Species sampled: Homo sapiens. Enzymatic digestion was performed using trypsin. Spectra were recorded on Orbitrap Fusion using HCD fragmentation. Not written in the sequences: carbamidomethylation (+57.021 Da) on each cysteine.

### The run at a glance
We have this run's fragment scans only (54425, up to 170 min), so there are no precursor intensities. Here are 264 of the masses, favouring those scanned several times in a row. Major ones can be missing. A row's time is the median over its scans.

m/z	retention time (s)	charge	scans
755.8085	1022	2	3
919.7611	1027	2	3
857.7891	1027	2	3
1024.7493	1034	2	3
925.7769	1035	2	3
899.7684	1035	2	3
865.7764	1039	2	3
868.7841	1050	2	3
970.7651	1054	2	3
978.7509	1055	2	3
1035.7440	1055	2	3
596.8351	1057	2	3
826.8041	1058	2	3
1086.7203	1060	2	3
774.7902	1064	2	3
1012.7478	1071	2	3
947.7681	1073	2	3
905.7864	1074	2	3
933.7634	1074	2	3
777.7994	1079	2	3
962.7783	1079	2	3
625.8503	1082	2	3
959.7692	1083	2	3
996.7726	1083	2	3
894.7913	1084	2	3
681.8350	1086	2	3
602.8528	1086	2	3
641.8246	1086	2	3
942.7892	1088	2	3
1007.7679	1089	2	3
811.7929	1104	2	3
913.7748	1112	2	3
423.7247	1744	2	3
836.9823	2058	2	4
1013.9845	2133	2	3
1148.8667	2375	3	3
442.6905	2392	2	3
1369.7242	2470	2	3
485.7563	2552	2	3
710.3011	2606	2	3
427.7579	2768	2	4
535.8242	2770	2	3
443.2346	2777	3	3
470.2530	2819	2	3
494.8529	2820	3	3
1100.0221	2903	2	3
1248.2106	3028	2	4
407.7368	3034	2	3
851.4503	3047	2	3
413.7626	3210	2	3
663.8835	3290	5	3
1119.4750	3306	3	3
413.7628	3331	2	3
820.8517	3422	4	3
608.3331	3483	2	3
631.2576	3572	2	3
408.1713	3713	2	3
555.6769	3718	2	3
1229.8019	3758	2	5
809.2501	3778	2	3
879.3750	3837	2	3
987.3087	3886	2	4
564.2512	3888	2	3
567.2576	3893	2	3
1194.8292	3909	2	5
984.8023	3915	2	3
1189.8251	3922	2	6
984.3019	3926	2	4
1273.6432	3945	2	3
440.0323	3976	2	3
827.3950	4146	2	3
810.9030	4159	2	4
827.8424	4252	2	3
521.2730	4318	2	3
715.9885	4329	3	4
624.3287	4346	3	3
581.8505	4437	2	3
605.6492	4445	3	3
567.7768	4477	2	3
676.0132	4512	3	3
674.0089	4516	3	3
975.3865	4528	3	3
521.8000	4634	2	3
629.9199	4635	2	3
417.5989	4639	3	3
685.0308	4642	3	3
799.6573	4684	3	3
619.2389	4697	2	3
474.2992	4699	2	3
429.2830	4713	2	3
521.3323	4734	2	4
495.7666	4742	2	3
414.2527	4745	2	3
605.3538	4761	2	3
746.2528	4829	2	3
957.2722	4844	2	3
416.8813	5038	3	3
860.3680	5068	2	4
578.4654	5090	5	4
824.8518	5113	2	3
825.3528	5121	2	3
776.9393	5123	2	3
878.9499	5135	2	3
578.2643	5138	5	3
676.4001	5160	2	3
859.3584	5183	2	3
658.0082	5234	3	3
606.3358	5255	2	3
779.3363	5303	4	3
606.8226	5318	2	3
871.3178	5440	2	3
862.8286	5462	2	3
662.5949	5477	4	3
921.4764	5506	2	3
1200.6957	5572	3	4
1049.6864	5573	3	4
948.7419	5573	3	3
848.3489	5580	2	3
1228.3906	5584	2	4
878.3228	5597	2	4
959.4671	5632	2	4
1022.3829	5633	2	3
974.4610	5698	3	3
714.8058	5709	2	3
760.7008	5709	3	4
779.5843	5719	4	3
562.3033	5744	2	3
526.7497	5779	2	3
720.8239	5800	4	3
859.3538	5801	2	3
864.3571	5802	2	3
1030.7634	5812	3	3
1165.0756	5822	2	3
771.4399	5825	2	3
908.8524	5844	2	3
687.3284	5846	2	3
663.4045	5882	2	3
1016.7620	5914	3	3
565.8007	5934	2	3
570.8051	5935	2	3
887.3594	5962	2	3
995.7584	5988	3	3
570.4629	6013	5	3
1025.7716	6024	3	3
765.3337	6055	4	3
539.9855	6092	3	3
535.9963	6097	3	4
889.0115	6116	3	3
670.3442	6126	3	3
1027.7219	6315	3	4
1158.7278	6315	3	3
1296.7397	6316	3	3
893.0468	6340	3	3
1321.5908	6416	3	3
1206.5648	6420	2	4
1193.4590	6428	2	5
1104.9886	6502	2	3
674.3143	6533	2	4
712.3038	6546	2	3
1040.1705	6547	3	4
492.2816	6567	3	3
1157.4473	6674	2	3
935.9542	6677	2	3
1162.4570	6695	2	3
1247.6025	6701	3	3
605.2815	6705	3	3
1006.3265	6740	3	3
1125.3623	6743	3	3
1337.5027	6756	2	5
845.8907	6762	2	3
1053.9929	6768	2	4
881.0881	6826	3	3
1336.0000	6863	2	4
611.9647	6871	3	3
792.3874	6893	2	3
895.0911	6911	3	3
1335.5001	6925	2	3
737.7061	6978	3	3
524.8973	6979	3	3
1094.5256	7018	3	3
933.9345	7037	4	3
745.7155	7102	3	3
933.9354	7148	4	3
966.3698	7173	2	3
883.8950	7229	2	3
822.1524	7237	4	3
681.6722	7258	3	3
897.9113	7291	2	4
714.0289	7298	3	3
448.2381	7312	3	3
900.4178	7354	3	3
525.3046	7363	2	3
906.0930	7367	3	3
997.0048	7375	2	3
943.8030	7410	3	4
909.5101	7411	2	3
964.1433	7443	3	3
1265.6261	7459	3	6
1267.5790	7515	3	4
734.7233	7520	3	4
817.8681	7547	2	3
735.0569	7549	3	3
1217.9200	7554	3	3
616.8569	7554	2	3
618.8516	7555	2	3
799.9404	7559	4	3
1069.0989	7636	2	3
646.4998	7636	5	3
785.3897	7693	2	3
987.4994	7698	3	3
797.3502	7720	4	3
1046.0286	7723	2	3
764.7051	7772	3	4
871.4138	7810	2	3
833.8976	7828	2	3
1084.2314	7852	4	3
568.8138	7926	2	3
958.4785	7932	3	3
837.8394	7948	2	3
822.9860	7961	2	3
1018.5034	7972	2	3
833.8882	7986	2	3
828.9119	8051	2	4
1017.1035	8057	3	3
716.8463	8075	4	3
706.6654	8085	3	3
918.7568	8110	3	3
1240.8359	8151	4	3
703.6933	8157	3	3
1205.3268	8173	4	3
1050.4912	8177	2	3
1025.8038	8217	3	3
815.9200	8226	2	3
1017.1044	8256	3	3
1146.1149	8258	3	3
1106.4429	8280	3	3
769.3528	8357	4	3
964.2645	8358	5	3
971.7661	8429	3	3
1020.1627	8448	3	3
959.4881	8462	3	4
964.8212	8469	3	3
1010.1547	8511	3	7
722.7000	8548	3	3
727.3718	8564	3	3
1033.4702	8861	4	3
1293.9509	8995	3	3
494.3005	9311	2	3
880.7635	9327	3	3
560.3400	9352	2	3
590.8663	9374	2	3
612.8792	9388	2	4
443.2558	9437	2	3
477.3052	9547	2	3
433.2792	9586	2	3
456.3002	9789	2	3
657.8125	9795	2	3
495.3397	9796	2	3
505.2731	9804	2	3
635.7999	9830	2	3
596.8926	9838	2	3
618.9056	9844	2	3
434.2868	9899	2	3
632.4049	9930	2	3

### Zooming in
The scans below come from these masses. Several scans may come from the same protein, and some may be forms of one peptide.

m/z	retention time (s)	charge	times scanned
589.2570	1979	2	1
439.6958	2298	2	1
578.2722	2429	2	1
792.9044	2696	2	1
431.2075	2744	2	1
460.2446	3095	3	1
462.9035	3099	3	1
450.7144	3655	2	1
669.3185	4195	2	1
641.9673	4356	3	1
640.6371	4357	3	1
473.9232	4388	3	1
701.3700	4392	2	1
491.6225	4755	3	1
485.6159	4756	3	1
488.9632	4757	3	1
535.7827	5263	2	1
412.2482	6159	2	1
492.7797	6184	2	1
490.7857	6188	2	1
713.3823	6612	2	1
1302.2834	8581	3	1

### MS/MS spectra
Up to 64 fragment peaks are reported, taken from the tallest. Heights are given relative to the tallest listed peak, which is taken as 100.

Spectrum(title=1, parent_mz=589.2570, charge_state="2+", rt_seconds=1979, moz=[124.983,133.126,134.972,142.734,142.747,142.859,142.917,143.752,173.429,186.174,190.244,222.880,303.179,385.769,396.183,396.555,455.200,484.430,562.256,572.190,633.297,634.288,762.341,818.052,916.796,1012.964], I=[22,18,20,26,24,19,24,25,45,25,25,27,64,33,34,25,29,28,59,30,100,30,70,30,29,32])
Identified fragments: 303.179 = y2; 562.256 = y5; 633.297 = y6; 762.341 = y7
Possible identities: {"ETGQEASGDQR": "90%"}
Protein: Isoform 2 of Cyclin-T2 (CCNT2, O60583-2)

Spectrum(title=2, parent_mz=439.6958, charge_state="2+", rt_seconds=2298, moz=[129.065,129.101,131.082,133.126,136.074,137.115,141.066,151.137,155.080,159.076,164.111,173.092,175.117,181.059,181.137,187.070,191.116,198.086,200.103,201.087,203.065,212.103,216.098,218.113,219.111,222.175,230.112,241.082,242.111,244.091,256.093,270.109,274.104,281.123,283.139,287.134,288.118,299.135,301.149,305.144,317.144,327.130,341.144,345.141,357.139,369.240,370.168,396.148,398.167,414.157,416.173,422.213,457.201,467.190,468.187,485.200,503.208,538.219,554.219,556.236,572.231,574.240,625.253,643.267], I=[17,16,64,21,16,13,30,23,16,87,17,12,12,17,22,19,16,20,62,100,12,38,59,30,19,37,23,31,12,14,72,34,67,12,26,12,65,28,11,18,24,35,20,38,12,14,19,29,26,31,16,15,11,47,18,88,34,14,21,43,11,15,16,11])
Identified fragments: 129.065 = AG internal; 131.082 = a2; 141.066 = b2-18; 155.080 = TA-18 internal; 159.076 = b2; 173.092 = TA internal; 187.070 = DA internal; 198.086 = SQ-18 internal; 200.103 = y2-18; 201.087 = y2-17; 203.065 = SD internal; 212.103 = AGT-18 internal; 216.098 = SQ internal; 218.113 = y2; 230.112 = AGT internal; 244.091 = DAG internal; 256.093 = b3-18; 274.104 = b3; 287.134 = y3-18; 288.118 = y3-17; 301.149 = AGTA internal; 305.144 = y3; 317.144 = a4; 327.130 = b4-18; 345.141 = b4; 485.200 = b6-18; 503.208 = b6; 556.236 = b7-18; 574.240 = b7; 643.267 = b8-18
Possible identities: {"ASDAGTASQA": "99%"}
Protein: Death-inducer obliterator 1 (DIDO1, Q9BTC0)

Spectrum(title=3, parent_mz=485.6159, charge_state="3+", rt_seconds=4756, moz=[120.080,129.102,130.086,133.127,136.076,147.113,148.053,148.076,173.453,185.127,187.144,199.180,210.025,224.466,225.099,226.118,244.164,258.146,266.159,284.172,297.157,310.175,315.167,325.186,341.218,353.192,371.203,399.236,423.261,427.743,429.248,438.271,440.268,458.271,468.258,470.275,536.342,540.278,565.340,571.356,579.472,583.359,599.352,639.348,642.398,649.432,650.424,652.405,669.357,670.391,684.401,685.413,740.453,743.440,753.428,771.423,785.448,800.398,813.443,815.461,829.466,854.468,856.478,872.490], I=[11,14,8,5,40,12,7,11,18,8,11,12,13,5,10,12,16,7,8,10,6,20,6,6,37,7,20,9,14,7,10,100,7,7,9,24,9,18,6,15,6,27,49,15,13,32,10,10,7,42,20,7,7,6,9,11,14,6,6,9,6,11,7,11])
Identified fragments: 129.102 = y1-18; 130.086 = y1-17; 147.113 = y1; 266.159 = y2-18; 284.172 = y2; 353.192 = y3-18; 371.203 = y3; 399.236 = b3; 427.743 = b8-18(2+); 468.258 = b4-18; 470.275 = y4; 565.340 = y5-18; 571.356 = a5; 583.359 = y5; 599.352 = b5; 642.398 = a6; 670.391 = b6; 684.401 = y6; 743.440 = a7; 753.428 = b7-18; 771.423 = b7; 785.448 = y7; 854.468 = b8-18; 856.478 = y8; 872.490 = b8
Possible identities: {"RLESIATTLVSHK": "99%"}
Protein: Rabankyrin-5 (ANKFY1, Q9P2R3)

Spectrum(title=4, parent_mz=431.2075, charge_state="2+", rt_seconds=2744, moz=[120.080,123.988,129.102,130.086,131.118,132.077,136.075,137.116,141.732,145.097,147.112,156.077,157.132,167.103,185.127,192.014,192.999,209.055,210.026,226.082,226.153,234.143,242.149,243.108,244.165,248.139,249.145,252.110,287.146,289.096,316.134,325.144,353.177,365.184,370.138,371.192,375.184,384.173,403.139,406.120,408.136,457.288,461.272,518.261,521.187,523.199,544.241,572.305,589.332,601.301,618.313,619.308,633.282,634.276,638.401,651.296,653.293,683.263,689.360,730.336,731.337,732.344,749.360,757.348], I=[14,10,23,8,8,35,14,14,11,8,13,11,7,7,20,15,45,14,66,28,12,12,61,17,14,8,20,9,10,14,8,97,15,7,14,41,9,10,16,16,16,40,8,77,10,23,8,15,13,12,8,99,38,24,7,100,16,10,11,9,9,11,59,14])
Identified fragments: 120.080 = imm(F); 185.127 = y1; 226.082 = b2-17; 242.149 = y2; 243.108 = b2; 353.177 = y3-18; 365.184 = y6-18(2+); 371.192 = y3; 518.261 = y4; 601.301 = y5-18; 619.308 = y5; 730.336 = y6-17
Possible identities: {"NQTFEGR(+10)": "99%"}
Protein: Death-inducer obliterator 1 (DIDO1, Q9BTC0)

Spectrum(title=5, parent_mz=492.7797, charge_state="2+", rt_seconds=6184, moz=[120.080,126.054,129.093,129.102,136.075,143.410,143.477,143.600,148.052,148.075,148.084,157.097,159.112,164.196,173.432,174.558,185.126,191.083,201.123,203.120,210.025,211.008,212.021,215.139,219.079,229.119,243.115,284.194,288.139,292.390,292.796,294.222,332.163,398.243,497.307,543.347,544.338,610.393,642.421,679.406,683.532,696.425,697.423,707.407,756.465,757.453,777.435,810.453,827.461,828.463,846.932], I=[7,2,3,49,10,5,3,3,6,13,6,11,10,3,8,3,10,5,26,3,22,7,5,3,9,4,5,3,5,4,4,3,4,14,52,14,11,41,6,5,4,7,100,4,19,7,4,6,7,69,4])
Identified fragments: 129.102 = a2; 157.097 = b2; 185.126 = y1; 191.083 = MS-28 internal; 201.123 = SL internal; 219.079 = MS internal; 284.194 = y2; 288.139 = b3; 332.163 = MSL internal; 398.243 = y3; 497.307 = y4; 610.393 = y5; 679.406 = y6-18; 697.423 = y6; 810.453 = y7-18; 828.463 = y7
Possible identities: {"GVMSLVNVR(+10)": "99%"}
Protein: Rabankyrin-5 (ANKFY1, Q9P2R3)

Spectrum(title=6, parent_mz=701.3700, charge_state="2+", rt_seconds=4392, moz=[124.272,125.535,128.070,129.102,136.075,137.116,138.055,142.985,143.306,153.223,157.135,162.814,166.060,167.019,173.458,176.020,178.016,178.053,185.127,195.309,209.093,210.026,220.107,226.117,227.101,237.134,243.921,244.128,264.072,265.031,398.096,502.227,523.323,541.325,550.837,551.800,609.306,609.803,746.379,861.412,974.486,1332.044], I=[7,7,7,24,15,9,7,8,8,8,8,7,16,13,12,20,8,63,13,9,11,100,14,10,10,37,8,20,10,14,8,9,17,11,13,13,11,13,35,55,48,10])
Identified fragments: 157.135 = a2; 185.127 = b2; 523.323 = b5-18; 541.325 = b5; 551.800 = y10(2+); 609.306 = y11(2+); 609.803 = y11(2+) iso1; 746.379 = y7; 861.412 = y8; 974.486 = y9
Possible identities: {"ALDKLDGTEINGR": "90%"}
Protein: Serine/arginine-rich splicing factor 6 (SRSF6, Q13247)

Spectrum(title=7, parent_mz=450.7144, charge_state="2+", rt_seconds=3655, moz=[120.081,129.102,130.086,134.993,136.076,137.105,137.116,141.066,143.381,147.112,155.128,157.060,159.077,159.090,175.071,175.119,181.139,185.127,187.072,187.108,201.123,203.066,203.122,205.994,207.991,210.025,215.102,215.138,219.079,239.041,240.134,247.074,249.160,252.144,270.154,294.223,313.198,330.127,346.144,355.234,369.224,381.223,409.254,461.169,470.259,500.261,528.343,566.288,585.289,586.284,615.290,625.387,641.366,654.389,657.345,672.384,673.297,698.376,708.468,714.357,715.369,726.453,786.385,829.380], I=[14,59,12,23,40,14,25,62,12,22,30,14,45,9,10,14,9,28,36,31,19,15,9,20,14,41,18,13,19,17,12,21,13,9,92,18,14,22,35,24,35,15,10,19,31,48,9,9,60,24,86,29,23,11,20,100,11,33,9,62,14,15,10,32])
Identified fragments: 137.116 = y1-18; 155.128 = y1; 159.077 = a2; 187.072 = b2; 252.144 = y2-18; 270.154 = y2; 330.127 = DVD internal; 346.144 = VDM internal; 369.224 = y3; 461.169 = DVDM internal; 500.261 = y4; 615.290 = y5; 714.357 = y6; 829.380 = y7
Possible identities: {"ADVDMVDK(+8)": "99%"}
Protein: Rabankyrin-5 (ANKFY1, Q9P2R3)

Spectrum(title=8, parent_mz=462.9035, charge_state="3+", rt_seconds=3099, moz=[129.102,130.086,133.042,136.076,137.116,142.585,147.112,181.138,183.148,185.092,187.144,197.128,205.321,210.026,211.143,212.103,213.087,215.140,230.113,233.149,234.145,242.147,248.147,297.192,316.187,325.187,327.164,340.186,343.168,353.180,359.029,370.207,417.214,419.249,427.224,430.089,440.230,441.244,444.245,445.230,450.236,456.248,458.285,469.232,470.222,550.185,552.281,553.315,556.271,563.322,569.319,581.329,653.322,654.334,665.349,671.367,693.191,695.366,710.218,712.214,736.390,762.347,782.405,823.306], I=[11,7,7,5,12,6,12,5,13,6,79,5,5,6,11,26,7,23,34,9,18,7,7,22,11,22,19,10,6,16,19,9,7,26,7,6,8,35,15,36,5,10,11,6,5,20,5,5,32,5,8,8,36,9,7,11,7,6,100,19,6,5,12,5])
Identified fragments: 242.147 = y2; 248.147 = b2-18; 327.164 = y6(2+); 353.180 = y3-17; 370.207 = y3; 441.244 = y4; 458.285 = b4-18; 556.271 = y5; 653.322 = y6
Possible identities: {"EK(+8)PLEEPDAQGR(+10)": "85%"}
Protein: Death-inducer obliterator 1 (DIDO1, Q9BTC0)

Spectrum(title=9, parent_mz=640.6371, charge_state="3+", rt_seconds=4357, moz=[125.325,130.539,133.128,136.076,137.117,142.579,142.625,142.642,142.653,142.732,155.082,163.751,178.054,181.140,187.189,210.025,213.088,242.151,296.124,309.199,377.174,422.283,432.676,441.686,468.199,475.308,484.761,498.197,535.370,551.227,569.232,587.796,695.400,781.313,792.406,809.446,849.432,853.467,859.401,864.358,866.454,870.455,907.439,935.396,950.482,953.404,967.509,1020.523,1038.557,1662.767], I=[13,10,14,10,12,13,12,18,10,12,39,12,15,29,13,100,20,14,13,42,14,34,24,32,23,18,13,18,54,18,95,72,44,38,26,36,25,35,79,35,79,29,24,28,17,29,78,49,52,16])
Identified fragments: 181.140 = y1; 213.088 = PD internal; 242.151 = LQ internal; 309.199 = y2; 422.283 = y3; 432.676 = b9-18(2+); 441.686 = b9(2+); 468.199 = b10-18(2+); 498.197 = b5; 535.370 = y4; 551.227 = b6-18; 569.232 = b6; 695.400 = y5; 781.313 = b8; 792.406 = y6-17; 809.446 = y6; 849.432 = y7-17; 864.358 = b9-18; 866.454 = y7; 935.396 = b10-18; 950.482 = y8-17; 953.404 = b10; 967.509 = y8; 1038.557 = y9
Possible identities: {"GSHTDAPDTATGNCLLQR(+6)": "99%"}
Protein: Rabankyrin-5 (ANKFY1, Q9P2R3)

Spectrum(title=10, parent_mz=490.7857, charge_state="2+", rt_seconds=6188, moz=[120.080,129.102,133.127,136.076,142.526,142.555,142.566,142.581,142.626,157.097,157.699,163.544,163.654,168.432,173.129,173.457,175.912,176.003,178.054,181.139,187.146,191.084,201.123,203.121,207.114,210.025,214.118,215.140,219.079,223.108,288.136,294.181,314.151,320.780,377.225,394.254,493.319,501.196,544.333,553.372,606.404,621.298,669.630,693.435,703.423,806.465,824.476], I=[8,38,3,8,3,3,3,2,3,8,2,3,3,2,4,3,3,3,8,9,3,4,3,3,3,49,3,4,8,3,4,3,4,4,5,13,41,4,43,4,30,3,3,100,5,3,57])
Against scan 5, the neutral mass is about 3.99 Da lighter. Shared peaks include scan 5's b2 and b3. Moved by the same mass: that scan's y1 to 181.139, y3 to 394.254, y4 to 493.319, y5 to 606.404, y6 to 693.435.
Identified fragments: 129.102 = a2; 157.097 = b2; 173.129 = SL-28 internal; 181.139 = y1; 191.084 = MS-28 internal; 201.123 = SL internal; 214.118 = VN internal; 219.079 = MS internal; 288.136 = b3; 377.225 = y3-17; 394.254 = y3; 493.319 = y4; 606.404 = y5; 693.435 = y6; 806.465 = y7-18; 824.476 = y7
Possible identities: {"GVMSLVNVR(+6)": "99%"}
Protein: Rabankyrin-5 (ANKFY1, Q9P2R3)

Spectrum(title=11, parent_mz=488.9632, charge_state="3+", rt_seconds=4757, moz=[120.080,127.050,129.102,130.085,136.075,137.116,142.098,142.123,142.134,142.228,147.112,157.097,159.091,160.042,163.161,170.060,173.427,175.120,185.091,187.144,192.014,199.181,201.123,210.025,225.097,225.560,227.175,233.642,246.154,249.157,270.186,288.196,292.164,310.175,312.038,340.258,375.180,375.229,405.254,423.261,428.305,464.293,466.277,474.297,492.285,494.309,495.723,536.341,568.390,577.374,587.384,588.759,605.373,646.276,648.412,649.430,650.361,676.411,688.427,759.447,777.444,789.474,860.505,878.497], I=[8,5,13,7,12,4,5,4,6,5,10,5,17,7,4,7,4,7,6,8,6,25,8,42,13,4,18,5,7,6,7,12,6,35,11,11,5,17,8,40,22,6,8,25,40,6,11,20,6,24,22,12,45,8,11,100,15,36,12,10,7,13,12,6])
Identified fragments: 270.186 = y2-18; 288.196 = y2; 375.229 = y3; 405.254 = b3; 464.293 = a4; 474.297 = y4; 492.285 = b4; 577.374 = a5; 587.384 = y5; 605.373 = b5; 648.412 = a6; 676.411 = b6; 688.427 = y6; 759.447 = b7-18; 777.444 = b7; 789.474 = y7; 860.505 = y8; 878.497 = b8
Possible identities: {"R(+6)LESIATTLVSHK(+4)": "99%"}
Protein: Rabankyrin-5 (ANKFY1, Q9P2R3)

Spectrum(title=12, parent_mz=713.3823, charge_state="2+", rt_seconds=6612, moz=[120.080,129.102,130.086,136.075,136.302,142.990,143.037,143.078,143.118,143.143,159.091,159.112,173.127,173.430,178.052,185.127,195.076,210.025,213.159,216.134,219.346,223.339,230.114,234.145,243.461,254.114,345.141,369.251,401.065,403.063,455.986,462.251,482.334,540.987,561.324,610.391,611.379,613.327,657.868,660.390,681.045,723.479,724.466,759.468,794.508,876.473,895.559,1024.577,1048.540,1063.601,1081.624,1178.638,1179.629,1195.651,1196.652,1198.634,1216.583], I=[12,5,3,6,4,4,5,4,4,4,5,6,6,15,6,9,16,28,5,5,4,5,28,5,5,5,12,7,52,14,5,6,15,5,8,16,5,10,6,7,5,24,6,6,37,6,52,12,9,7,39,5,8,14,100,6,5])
Identified fragments: 185.127 = y1; 230.114 = b2; 345.141 = b3; 369.251 = y3; 482.334 = y4; 610.391 = y5; 723.479 = y6; 794.508 = y7; 895.559 = y8; 1063.601 = y10-18; 1081.624 = y10; 1178.638 = y11-18; 1179.629 = y11-17; 1196.652 = y11
Possible identities: {"TQDGETALQLAIR(+10)": "99%"}
Protein: Rabankyrin-5 (ANKFY1, Q9P2R3)

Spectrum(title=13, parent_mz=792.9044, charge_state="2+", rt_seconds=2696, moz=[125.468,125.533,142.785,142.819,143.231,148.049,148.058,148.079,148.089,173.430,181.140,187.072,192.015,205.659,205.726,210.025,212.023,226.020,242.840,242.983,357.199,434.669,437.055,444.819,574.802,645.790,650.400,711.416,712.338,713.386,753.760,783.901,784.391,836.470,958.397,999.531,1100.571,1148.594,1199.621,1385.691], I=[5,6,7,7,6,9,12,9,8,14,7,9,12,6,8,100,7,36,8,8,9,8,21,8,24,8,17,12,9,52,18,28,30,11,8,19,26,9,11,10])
Identified fragments: 181.140 = y1; 650.400 = y5; 783.901 = p-18(2+); 784.391 = p-17(2+); 836.470 = y7; 999.531 = y8; 1100.571 = y9; 1199.621 = y10; 1385.691 = y12
Possible identities: {"QAGEVTYADAHK(+4)ER(+6)": "99%"}
Protein: Serine/arginine-rich splicing factor 6 (SRSF6, Q13247)

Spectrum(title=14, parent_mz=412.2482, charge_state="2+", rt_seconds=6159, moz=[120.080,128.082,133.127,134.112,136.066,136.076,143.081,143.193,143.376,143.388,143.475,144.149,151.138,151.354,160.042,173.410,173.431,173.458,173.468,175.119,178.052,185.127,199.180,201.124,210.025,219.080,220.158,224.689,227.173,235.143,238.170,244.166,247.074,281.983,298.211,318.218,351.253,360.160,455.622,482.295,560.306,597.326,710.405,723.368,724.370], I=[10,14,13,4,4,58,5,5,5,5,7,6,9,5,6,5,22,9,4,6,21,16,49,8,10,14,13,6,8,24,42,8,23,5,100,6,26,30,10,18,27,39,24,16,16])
Identified fragments: 133.127 = y1-18; 134.112 = y1-17; 151.138 = y1; 199.180 = a2; 220.158 = y2-18; 227.173 = b2; 238.170 = y2; 351.253 = y3; 360.160 = LDM internal; 482.295 = y4; 597.326 = y5; 710.405 = y6
Possible identities: {"LLDMLSK(+4)": "99%"}
Protein: Rabankyrin-5 (ANKFY1, Q9P2R3)

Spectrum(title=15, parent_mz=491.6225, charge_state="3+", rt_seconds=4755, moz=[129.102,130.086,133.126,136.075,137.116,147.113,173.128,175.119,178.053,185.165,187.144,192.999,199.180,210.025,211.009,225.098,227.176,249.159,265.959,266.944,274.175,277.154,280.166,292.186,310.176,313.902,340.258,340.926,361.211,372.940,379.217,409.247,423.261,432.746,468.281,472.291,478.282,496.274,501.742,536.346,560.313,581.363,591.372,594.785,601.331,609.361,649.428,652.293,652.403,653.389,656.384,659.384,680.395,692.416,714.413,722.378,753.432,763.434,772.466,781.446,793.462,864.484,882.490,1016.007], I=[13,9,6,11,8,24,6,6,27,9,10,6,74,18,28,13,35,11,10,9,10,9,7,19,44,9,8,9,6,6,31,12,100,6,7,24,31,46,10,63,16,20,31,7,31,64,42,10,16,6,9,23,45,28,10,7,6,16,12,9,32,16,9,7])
Identified fragments: 137.116 = y1-18; 274.175 = y2-18; 292.186 = y2; 361.211 = y3-18; 379.217 = y3; 409.247 = b3; 432.746 = b8-18(2+); 468.281 = a4; 478.282 = y4; 496.274 = b4; 581.363 = a5; 591.372 = y5; 609.361 = b5; 652.403 = a6; 680.395 = b6; 692.416 = y6; 763.434 = b7-18; 781.446 = b7; 793.462 = y7; 864.484 = b8-18; 882.490 = b8
Possible identities: {"R(+10)LESIATTLVSHK(+8)": "99%"}
Protein: Rabankyrin-5 (ANKFY1, Q9P2R3)

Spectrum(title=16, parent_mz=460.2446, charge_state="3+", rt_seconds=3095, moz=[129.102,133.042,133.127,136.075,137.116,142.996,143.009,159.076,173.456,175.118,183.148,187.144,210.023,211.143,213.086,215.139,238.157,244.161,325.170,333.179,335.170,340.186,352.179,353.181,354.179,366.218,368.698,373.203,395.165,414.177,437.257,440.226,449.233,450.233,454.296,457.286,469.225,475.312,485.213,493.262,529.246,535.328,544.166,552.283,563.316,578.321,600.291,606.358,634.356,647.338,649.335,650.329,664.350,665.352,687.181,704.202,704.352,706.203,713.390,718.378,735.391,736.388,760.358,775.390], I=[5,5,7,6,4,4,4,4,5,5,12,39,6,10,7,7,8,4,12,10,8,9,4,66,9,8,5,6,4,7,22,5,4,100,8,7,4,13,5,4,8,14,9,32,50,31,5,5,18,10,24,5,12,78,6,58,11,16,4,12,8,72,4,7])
Identified fragments: 238.157 = y2; 244.161 = b2-18; 325.170 = y6(2+); 366.218 = y3; 437.257 = y4; 454.296 = b4-18; 552.283 = y5; 649.335 = y6; 760.358 = y7-18
Possible identities: {"EK(+4)PLEEPDAQGR(+6)": "75%"}
Protein: Death-inducer obliterator 1 (DIDO1, Q9BTC0), if the peptide is right

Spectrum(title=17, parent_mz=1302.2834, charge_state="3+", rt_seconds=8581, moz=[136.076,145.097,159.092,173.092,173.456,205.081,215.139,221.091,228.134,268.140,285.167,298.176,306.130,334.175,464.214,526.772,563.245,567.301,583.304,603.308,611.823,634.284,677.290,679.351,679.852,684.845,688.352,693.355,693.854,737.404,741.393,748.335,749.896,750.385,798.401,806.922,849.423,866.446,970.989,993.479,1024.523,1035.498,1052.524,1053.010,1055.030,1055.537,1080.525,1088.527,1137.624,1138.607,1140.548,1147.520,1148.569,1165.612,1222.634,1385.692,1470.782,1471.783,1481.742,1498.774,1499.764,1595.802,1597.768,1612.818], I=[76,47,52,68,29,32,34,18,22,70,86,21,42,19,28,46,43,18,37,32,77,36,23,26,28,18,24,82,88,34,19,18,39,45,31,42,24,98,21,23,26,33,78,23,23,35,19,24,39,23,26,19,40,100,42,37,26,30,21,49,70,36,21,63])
Identified fragments: none made
Possible identities: unknown

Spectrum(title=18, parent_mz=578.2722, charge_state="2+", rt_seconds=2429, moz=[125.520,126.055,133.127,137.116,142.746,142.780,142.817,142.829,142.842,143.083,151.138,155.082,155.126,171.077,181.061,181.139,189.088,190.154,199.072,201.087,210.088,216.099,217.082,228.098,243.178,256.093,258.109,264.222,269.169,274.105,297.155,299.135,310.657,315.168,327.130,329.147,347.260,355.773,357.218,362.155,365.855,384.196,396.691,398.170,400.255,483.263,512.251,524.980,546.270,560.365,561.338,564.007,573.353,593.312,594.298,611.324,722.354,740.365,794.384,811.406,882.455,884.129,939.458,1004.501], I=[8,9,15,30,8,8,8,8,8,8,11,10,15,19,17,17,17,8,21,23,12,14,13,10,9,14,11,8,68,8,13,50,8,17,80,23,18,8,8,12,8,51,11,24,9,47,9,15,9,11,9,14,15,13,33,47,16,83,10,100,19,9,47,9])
Identified fragments: 137.116 = y1-18; 143.083 = AA internal; 155.126 = y1; 189.088 = a2; 199.072 = b2-18; 201.087 = AE internal; 216.099 = SGA internal; 217.082 = b2; 256.093 = b3-18; 258.109 = EQ internal; 269.169 = y2; 274.105 = b3; 297.155 = y5-18(2+); 327.130 = b4-18; 329.147 = AEQ internal; 384.196 = y3; 398.170 = b5-18; 483.263 = y4; 593.312 = y5-18; 594.298 = y5-17; 611.324 = y5; 722.354 = y6-18; 740.365 = y6; 794.384 = y7-17; 811.406 = y7; 939.458 = y9
Possible identities: {"ESGAAEQVDNK(+8)": "99%"}
Protein: Rabankyrin-5 (ANKFY1, Q9P2R3)

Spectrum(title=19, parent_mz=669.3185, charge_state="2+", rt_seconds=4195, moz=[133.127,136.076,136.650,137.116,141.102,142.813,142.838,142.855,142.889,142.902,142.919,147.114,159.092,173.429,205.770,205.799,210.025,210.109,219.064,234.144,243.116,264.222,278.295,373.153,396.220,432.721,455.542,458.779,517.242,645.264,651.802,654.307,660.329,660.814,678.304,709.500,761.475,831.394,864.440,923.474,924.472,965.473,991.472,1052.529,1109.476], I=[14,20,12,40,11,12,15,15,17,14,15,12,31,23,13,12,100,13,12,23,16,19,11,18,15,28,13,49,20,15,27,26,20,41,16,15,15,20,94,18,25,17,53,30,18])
Identified fragments: 159.092 = imm(W); 373.153 = b3; 432.721 = y7(2+); 517.242 = y4; 654.307 = y5; 660.814 = p-17(2+); 864.440 = y7; 965.473 = y8
Possible identities: {"WGETPLHTACR(+10)": "45%"}
Protein: Rabankyrin-5 (ANKFY1, Q9P2R3), if the peptide is right

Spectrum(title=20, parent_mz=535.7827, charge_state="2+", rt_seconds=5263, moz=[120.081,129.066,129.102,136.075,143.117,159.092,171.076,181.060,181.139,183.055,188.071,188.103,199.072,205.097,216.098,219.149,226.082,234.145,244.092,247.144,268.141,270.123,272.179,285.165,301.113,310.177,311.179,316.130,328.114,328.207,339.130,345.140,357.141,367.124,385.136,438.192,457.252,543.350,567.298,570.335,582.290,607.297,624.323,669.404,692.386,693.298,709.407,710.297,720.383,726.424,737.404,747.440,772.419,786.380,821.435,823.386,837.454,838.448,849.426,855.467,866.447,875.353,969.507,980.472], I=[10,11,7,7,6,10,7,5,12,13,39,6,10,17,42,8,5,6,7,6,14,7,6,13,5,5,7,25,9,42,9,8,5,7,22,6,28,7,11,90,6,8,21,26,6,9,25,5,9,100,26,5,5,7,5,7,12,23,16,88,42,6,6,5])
Identified fragments: 120.081 = imm(F); 181.139 = y1; 188.103 = a2; 199.072 = b2-17; 216.098 = b2; 226.082 = NE-18 internal; 244.092 = NE internal; 301.113 = NEG internal; 311.179 = y2-17; 328.114 = b3-17; 328.207 = y2; 345.140 = b3; 385.136 = b4-17; 457.252 = y3; 570.335 = y4; 669.404 = y5; 726.424 = y6; 837.454 = y7-18; 838.448 = y7-17; 855.467 = y7; 969.507 = y8
Possible identities: {"TNEGVIEFR(+6)": "99%"}
Protein: Serine/arginine-rich splicing factor 6 (SRSF6, Q13247)

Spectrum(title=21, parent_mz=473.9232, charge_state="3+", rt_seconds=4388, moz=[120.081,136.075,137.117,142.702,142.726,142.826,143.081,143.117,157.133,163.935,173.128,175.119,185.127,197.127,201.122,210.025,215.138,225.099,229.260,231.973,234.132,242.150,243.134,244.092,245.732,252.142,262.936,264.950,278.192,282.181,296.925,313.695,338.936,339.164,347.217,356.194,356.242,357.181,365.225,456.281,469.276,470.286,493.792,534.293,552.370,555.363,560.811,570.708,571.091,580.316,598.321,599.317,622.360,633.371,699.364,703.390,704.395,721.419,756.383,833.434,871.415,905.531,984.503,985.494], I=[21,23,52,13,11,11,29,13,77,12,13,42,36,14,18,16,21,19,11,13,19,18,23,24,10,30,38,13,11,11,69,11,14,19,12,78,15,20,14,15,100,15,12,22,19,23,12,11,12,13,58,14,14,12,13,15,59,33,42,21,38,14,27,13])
Identified fragments: 157.133 = a2; 185.127 = b2; 242.150 = y2; 339.164 = y3-17; 356.194 = y3; 357.181 = EIN internal; 365.225 = LDK(+8) internal; 469.276 = y4; 560.811 = y10(2+); 580.316 = y5-18; 598.321 = y5; 699.364 = y6; 703.390 = b7-18; 756.383 = y7; 871.415 = y8; 984.503 = y9
Possible identities: {"ALDK(+8)LDGTEINGR(+10)": "99%"}
Protein: Serine/arginine-rich splicing factor 6 (SRSF6, Q13247)

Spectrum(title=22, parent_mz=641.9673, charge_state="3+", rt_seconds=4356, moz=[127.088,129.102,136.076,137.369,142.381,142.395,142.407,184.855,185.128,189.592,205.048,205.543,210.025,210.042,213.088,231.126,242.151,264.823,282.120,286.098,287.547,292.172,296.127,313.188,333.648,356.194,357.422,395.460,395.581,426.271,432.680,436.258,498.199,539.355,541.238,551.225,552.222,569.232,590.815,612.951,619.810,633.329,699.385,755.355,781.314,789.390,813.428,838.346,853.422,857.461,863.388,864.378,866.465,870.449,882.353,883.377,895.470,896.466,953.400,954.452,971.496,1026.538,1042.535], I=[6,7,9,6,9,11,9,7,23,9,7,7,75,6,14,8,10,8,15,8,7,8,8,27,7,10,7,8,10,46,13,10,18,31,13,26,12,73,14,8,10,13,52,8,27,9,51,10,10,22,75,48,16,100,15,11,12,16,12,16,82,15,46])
Relative to scan 9, the neutral mass is about 3.99 Da heavier. The peaks in common include scan 9's b5, b6, b8 and b10. Moved by the same mass: scan 9's y1 to 185.128, y2 to 313.188, y3 to 426.271, y4 to 539.355, y5 to 699.385.
Identified fragments: 185.128 = y1; 213.088 = PD internal; 242.151 = LQ internal; 282.120 = b3; 313.188 = y2; 333.648 = b7(2+); 426.271 = y3; 432.680 = b9-18(2+); 498.199 = b5; 539.355 = y4; 541.238 = a6; 551.225 = b6-18; 569.232 = b6; 699.385 = y5; 781.314 = b8; 813.428 = y6; 853.422 = y7-17; 870.449 = y7; 882.353 = b9; 953.400 = b10; 971.496 = y8; 1042.535 = y9
Possible identities: {"GSHTDAPDTATGNCLLQR(+10)": "99%"}
Protein: Rabankyrin-5 (ANKFY1, Q9P2R3)

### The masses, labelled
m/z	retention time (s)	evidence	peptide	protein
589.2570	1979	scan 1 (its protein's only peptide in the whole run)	ETGQEASGDQR	CCNT2 (rests on one peptide)
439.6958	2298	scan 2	ASDAGTASQA	DIDO1
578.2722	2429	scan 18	ESGAAEQVDNK(+8)	ANKFY1
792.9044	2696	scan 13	QAGEVTYADAHK(+4)ER(+6)	SRSF6
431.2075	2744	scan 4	NQTFEGR(+10)	DIDO1
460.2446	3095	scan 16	EK(+4)PLEEPDAQGR(+6) (uncertain)	DIDO1, if the peptide is right
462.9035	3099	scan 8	EK(+8)PLEEPDAQGR(+10)	DIDO1
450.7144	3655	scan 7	ADVDMVDK(+8)	ANKFY1
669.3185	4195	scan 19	WGETPLHTACR(+10) (only a guess)	ANKFY1, if the peptide is right
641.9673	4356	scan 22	GSHTDAPDTATGNCLLQR(+10)	ANKFY1
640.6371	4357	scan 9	GSHTDAPDTATGNCLLQR(+6)	ANKFY1
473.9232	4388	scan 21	ALDK(+8)LDGTEINGR(+10)	SRSF6
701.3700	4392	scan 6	ALDKLDGTEINGR	SRSF6
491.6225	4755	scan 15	R(+10)LESIATTLVSHK(+8)	ANKFY1
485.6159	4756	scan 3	RLESIATTLVSHK	ANKFY1
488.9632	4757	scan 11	R(+6)LESIATTLVSHK(+4)	ANKFY1
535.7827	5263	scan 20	TNEGVIEFR(+6)	SRSF6
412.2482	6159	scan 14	LLDMLSK(+4)	ANKFY1
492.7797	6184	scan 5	GVMSLVNVR(+10)	ANKFY1
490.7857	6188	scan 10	GVMSLVNVR(+6)	ANKFY1
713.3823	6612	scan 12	TQDGETALQLAIR(+10)	ANKFY1
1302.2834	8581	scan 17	no label	-

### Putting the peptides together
- Scans 2, 4 and 8: 3 peptides of Death-inducer obliterator 1 (DIDO1, Q9BTC0). These scans cover residues 2080-2086, 2097-2108 and 2231-2240 of its 2240 residues. Scan 16 may belong here too.
- Scans 3, 5, 7, 9, 10, 11, 12, 14, 15, 18 and 22: 7 peptides of Rabankyrin-5 (ANKFY1, Q9P2R3). These scans cover residues 157-165, 267-287, 447-464, 652-664, 860-870 and 1094-1100 of its 1169 residues. Scan 19 may belong here too.
- Scans 6, 13, 20 and 21: 3 peptides of Serine/arginine-rich splicing factor 6 (SRSF6, Q13247). These scans cover residues 132-154 and 162-174 of its 344 residues.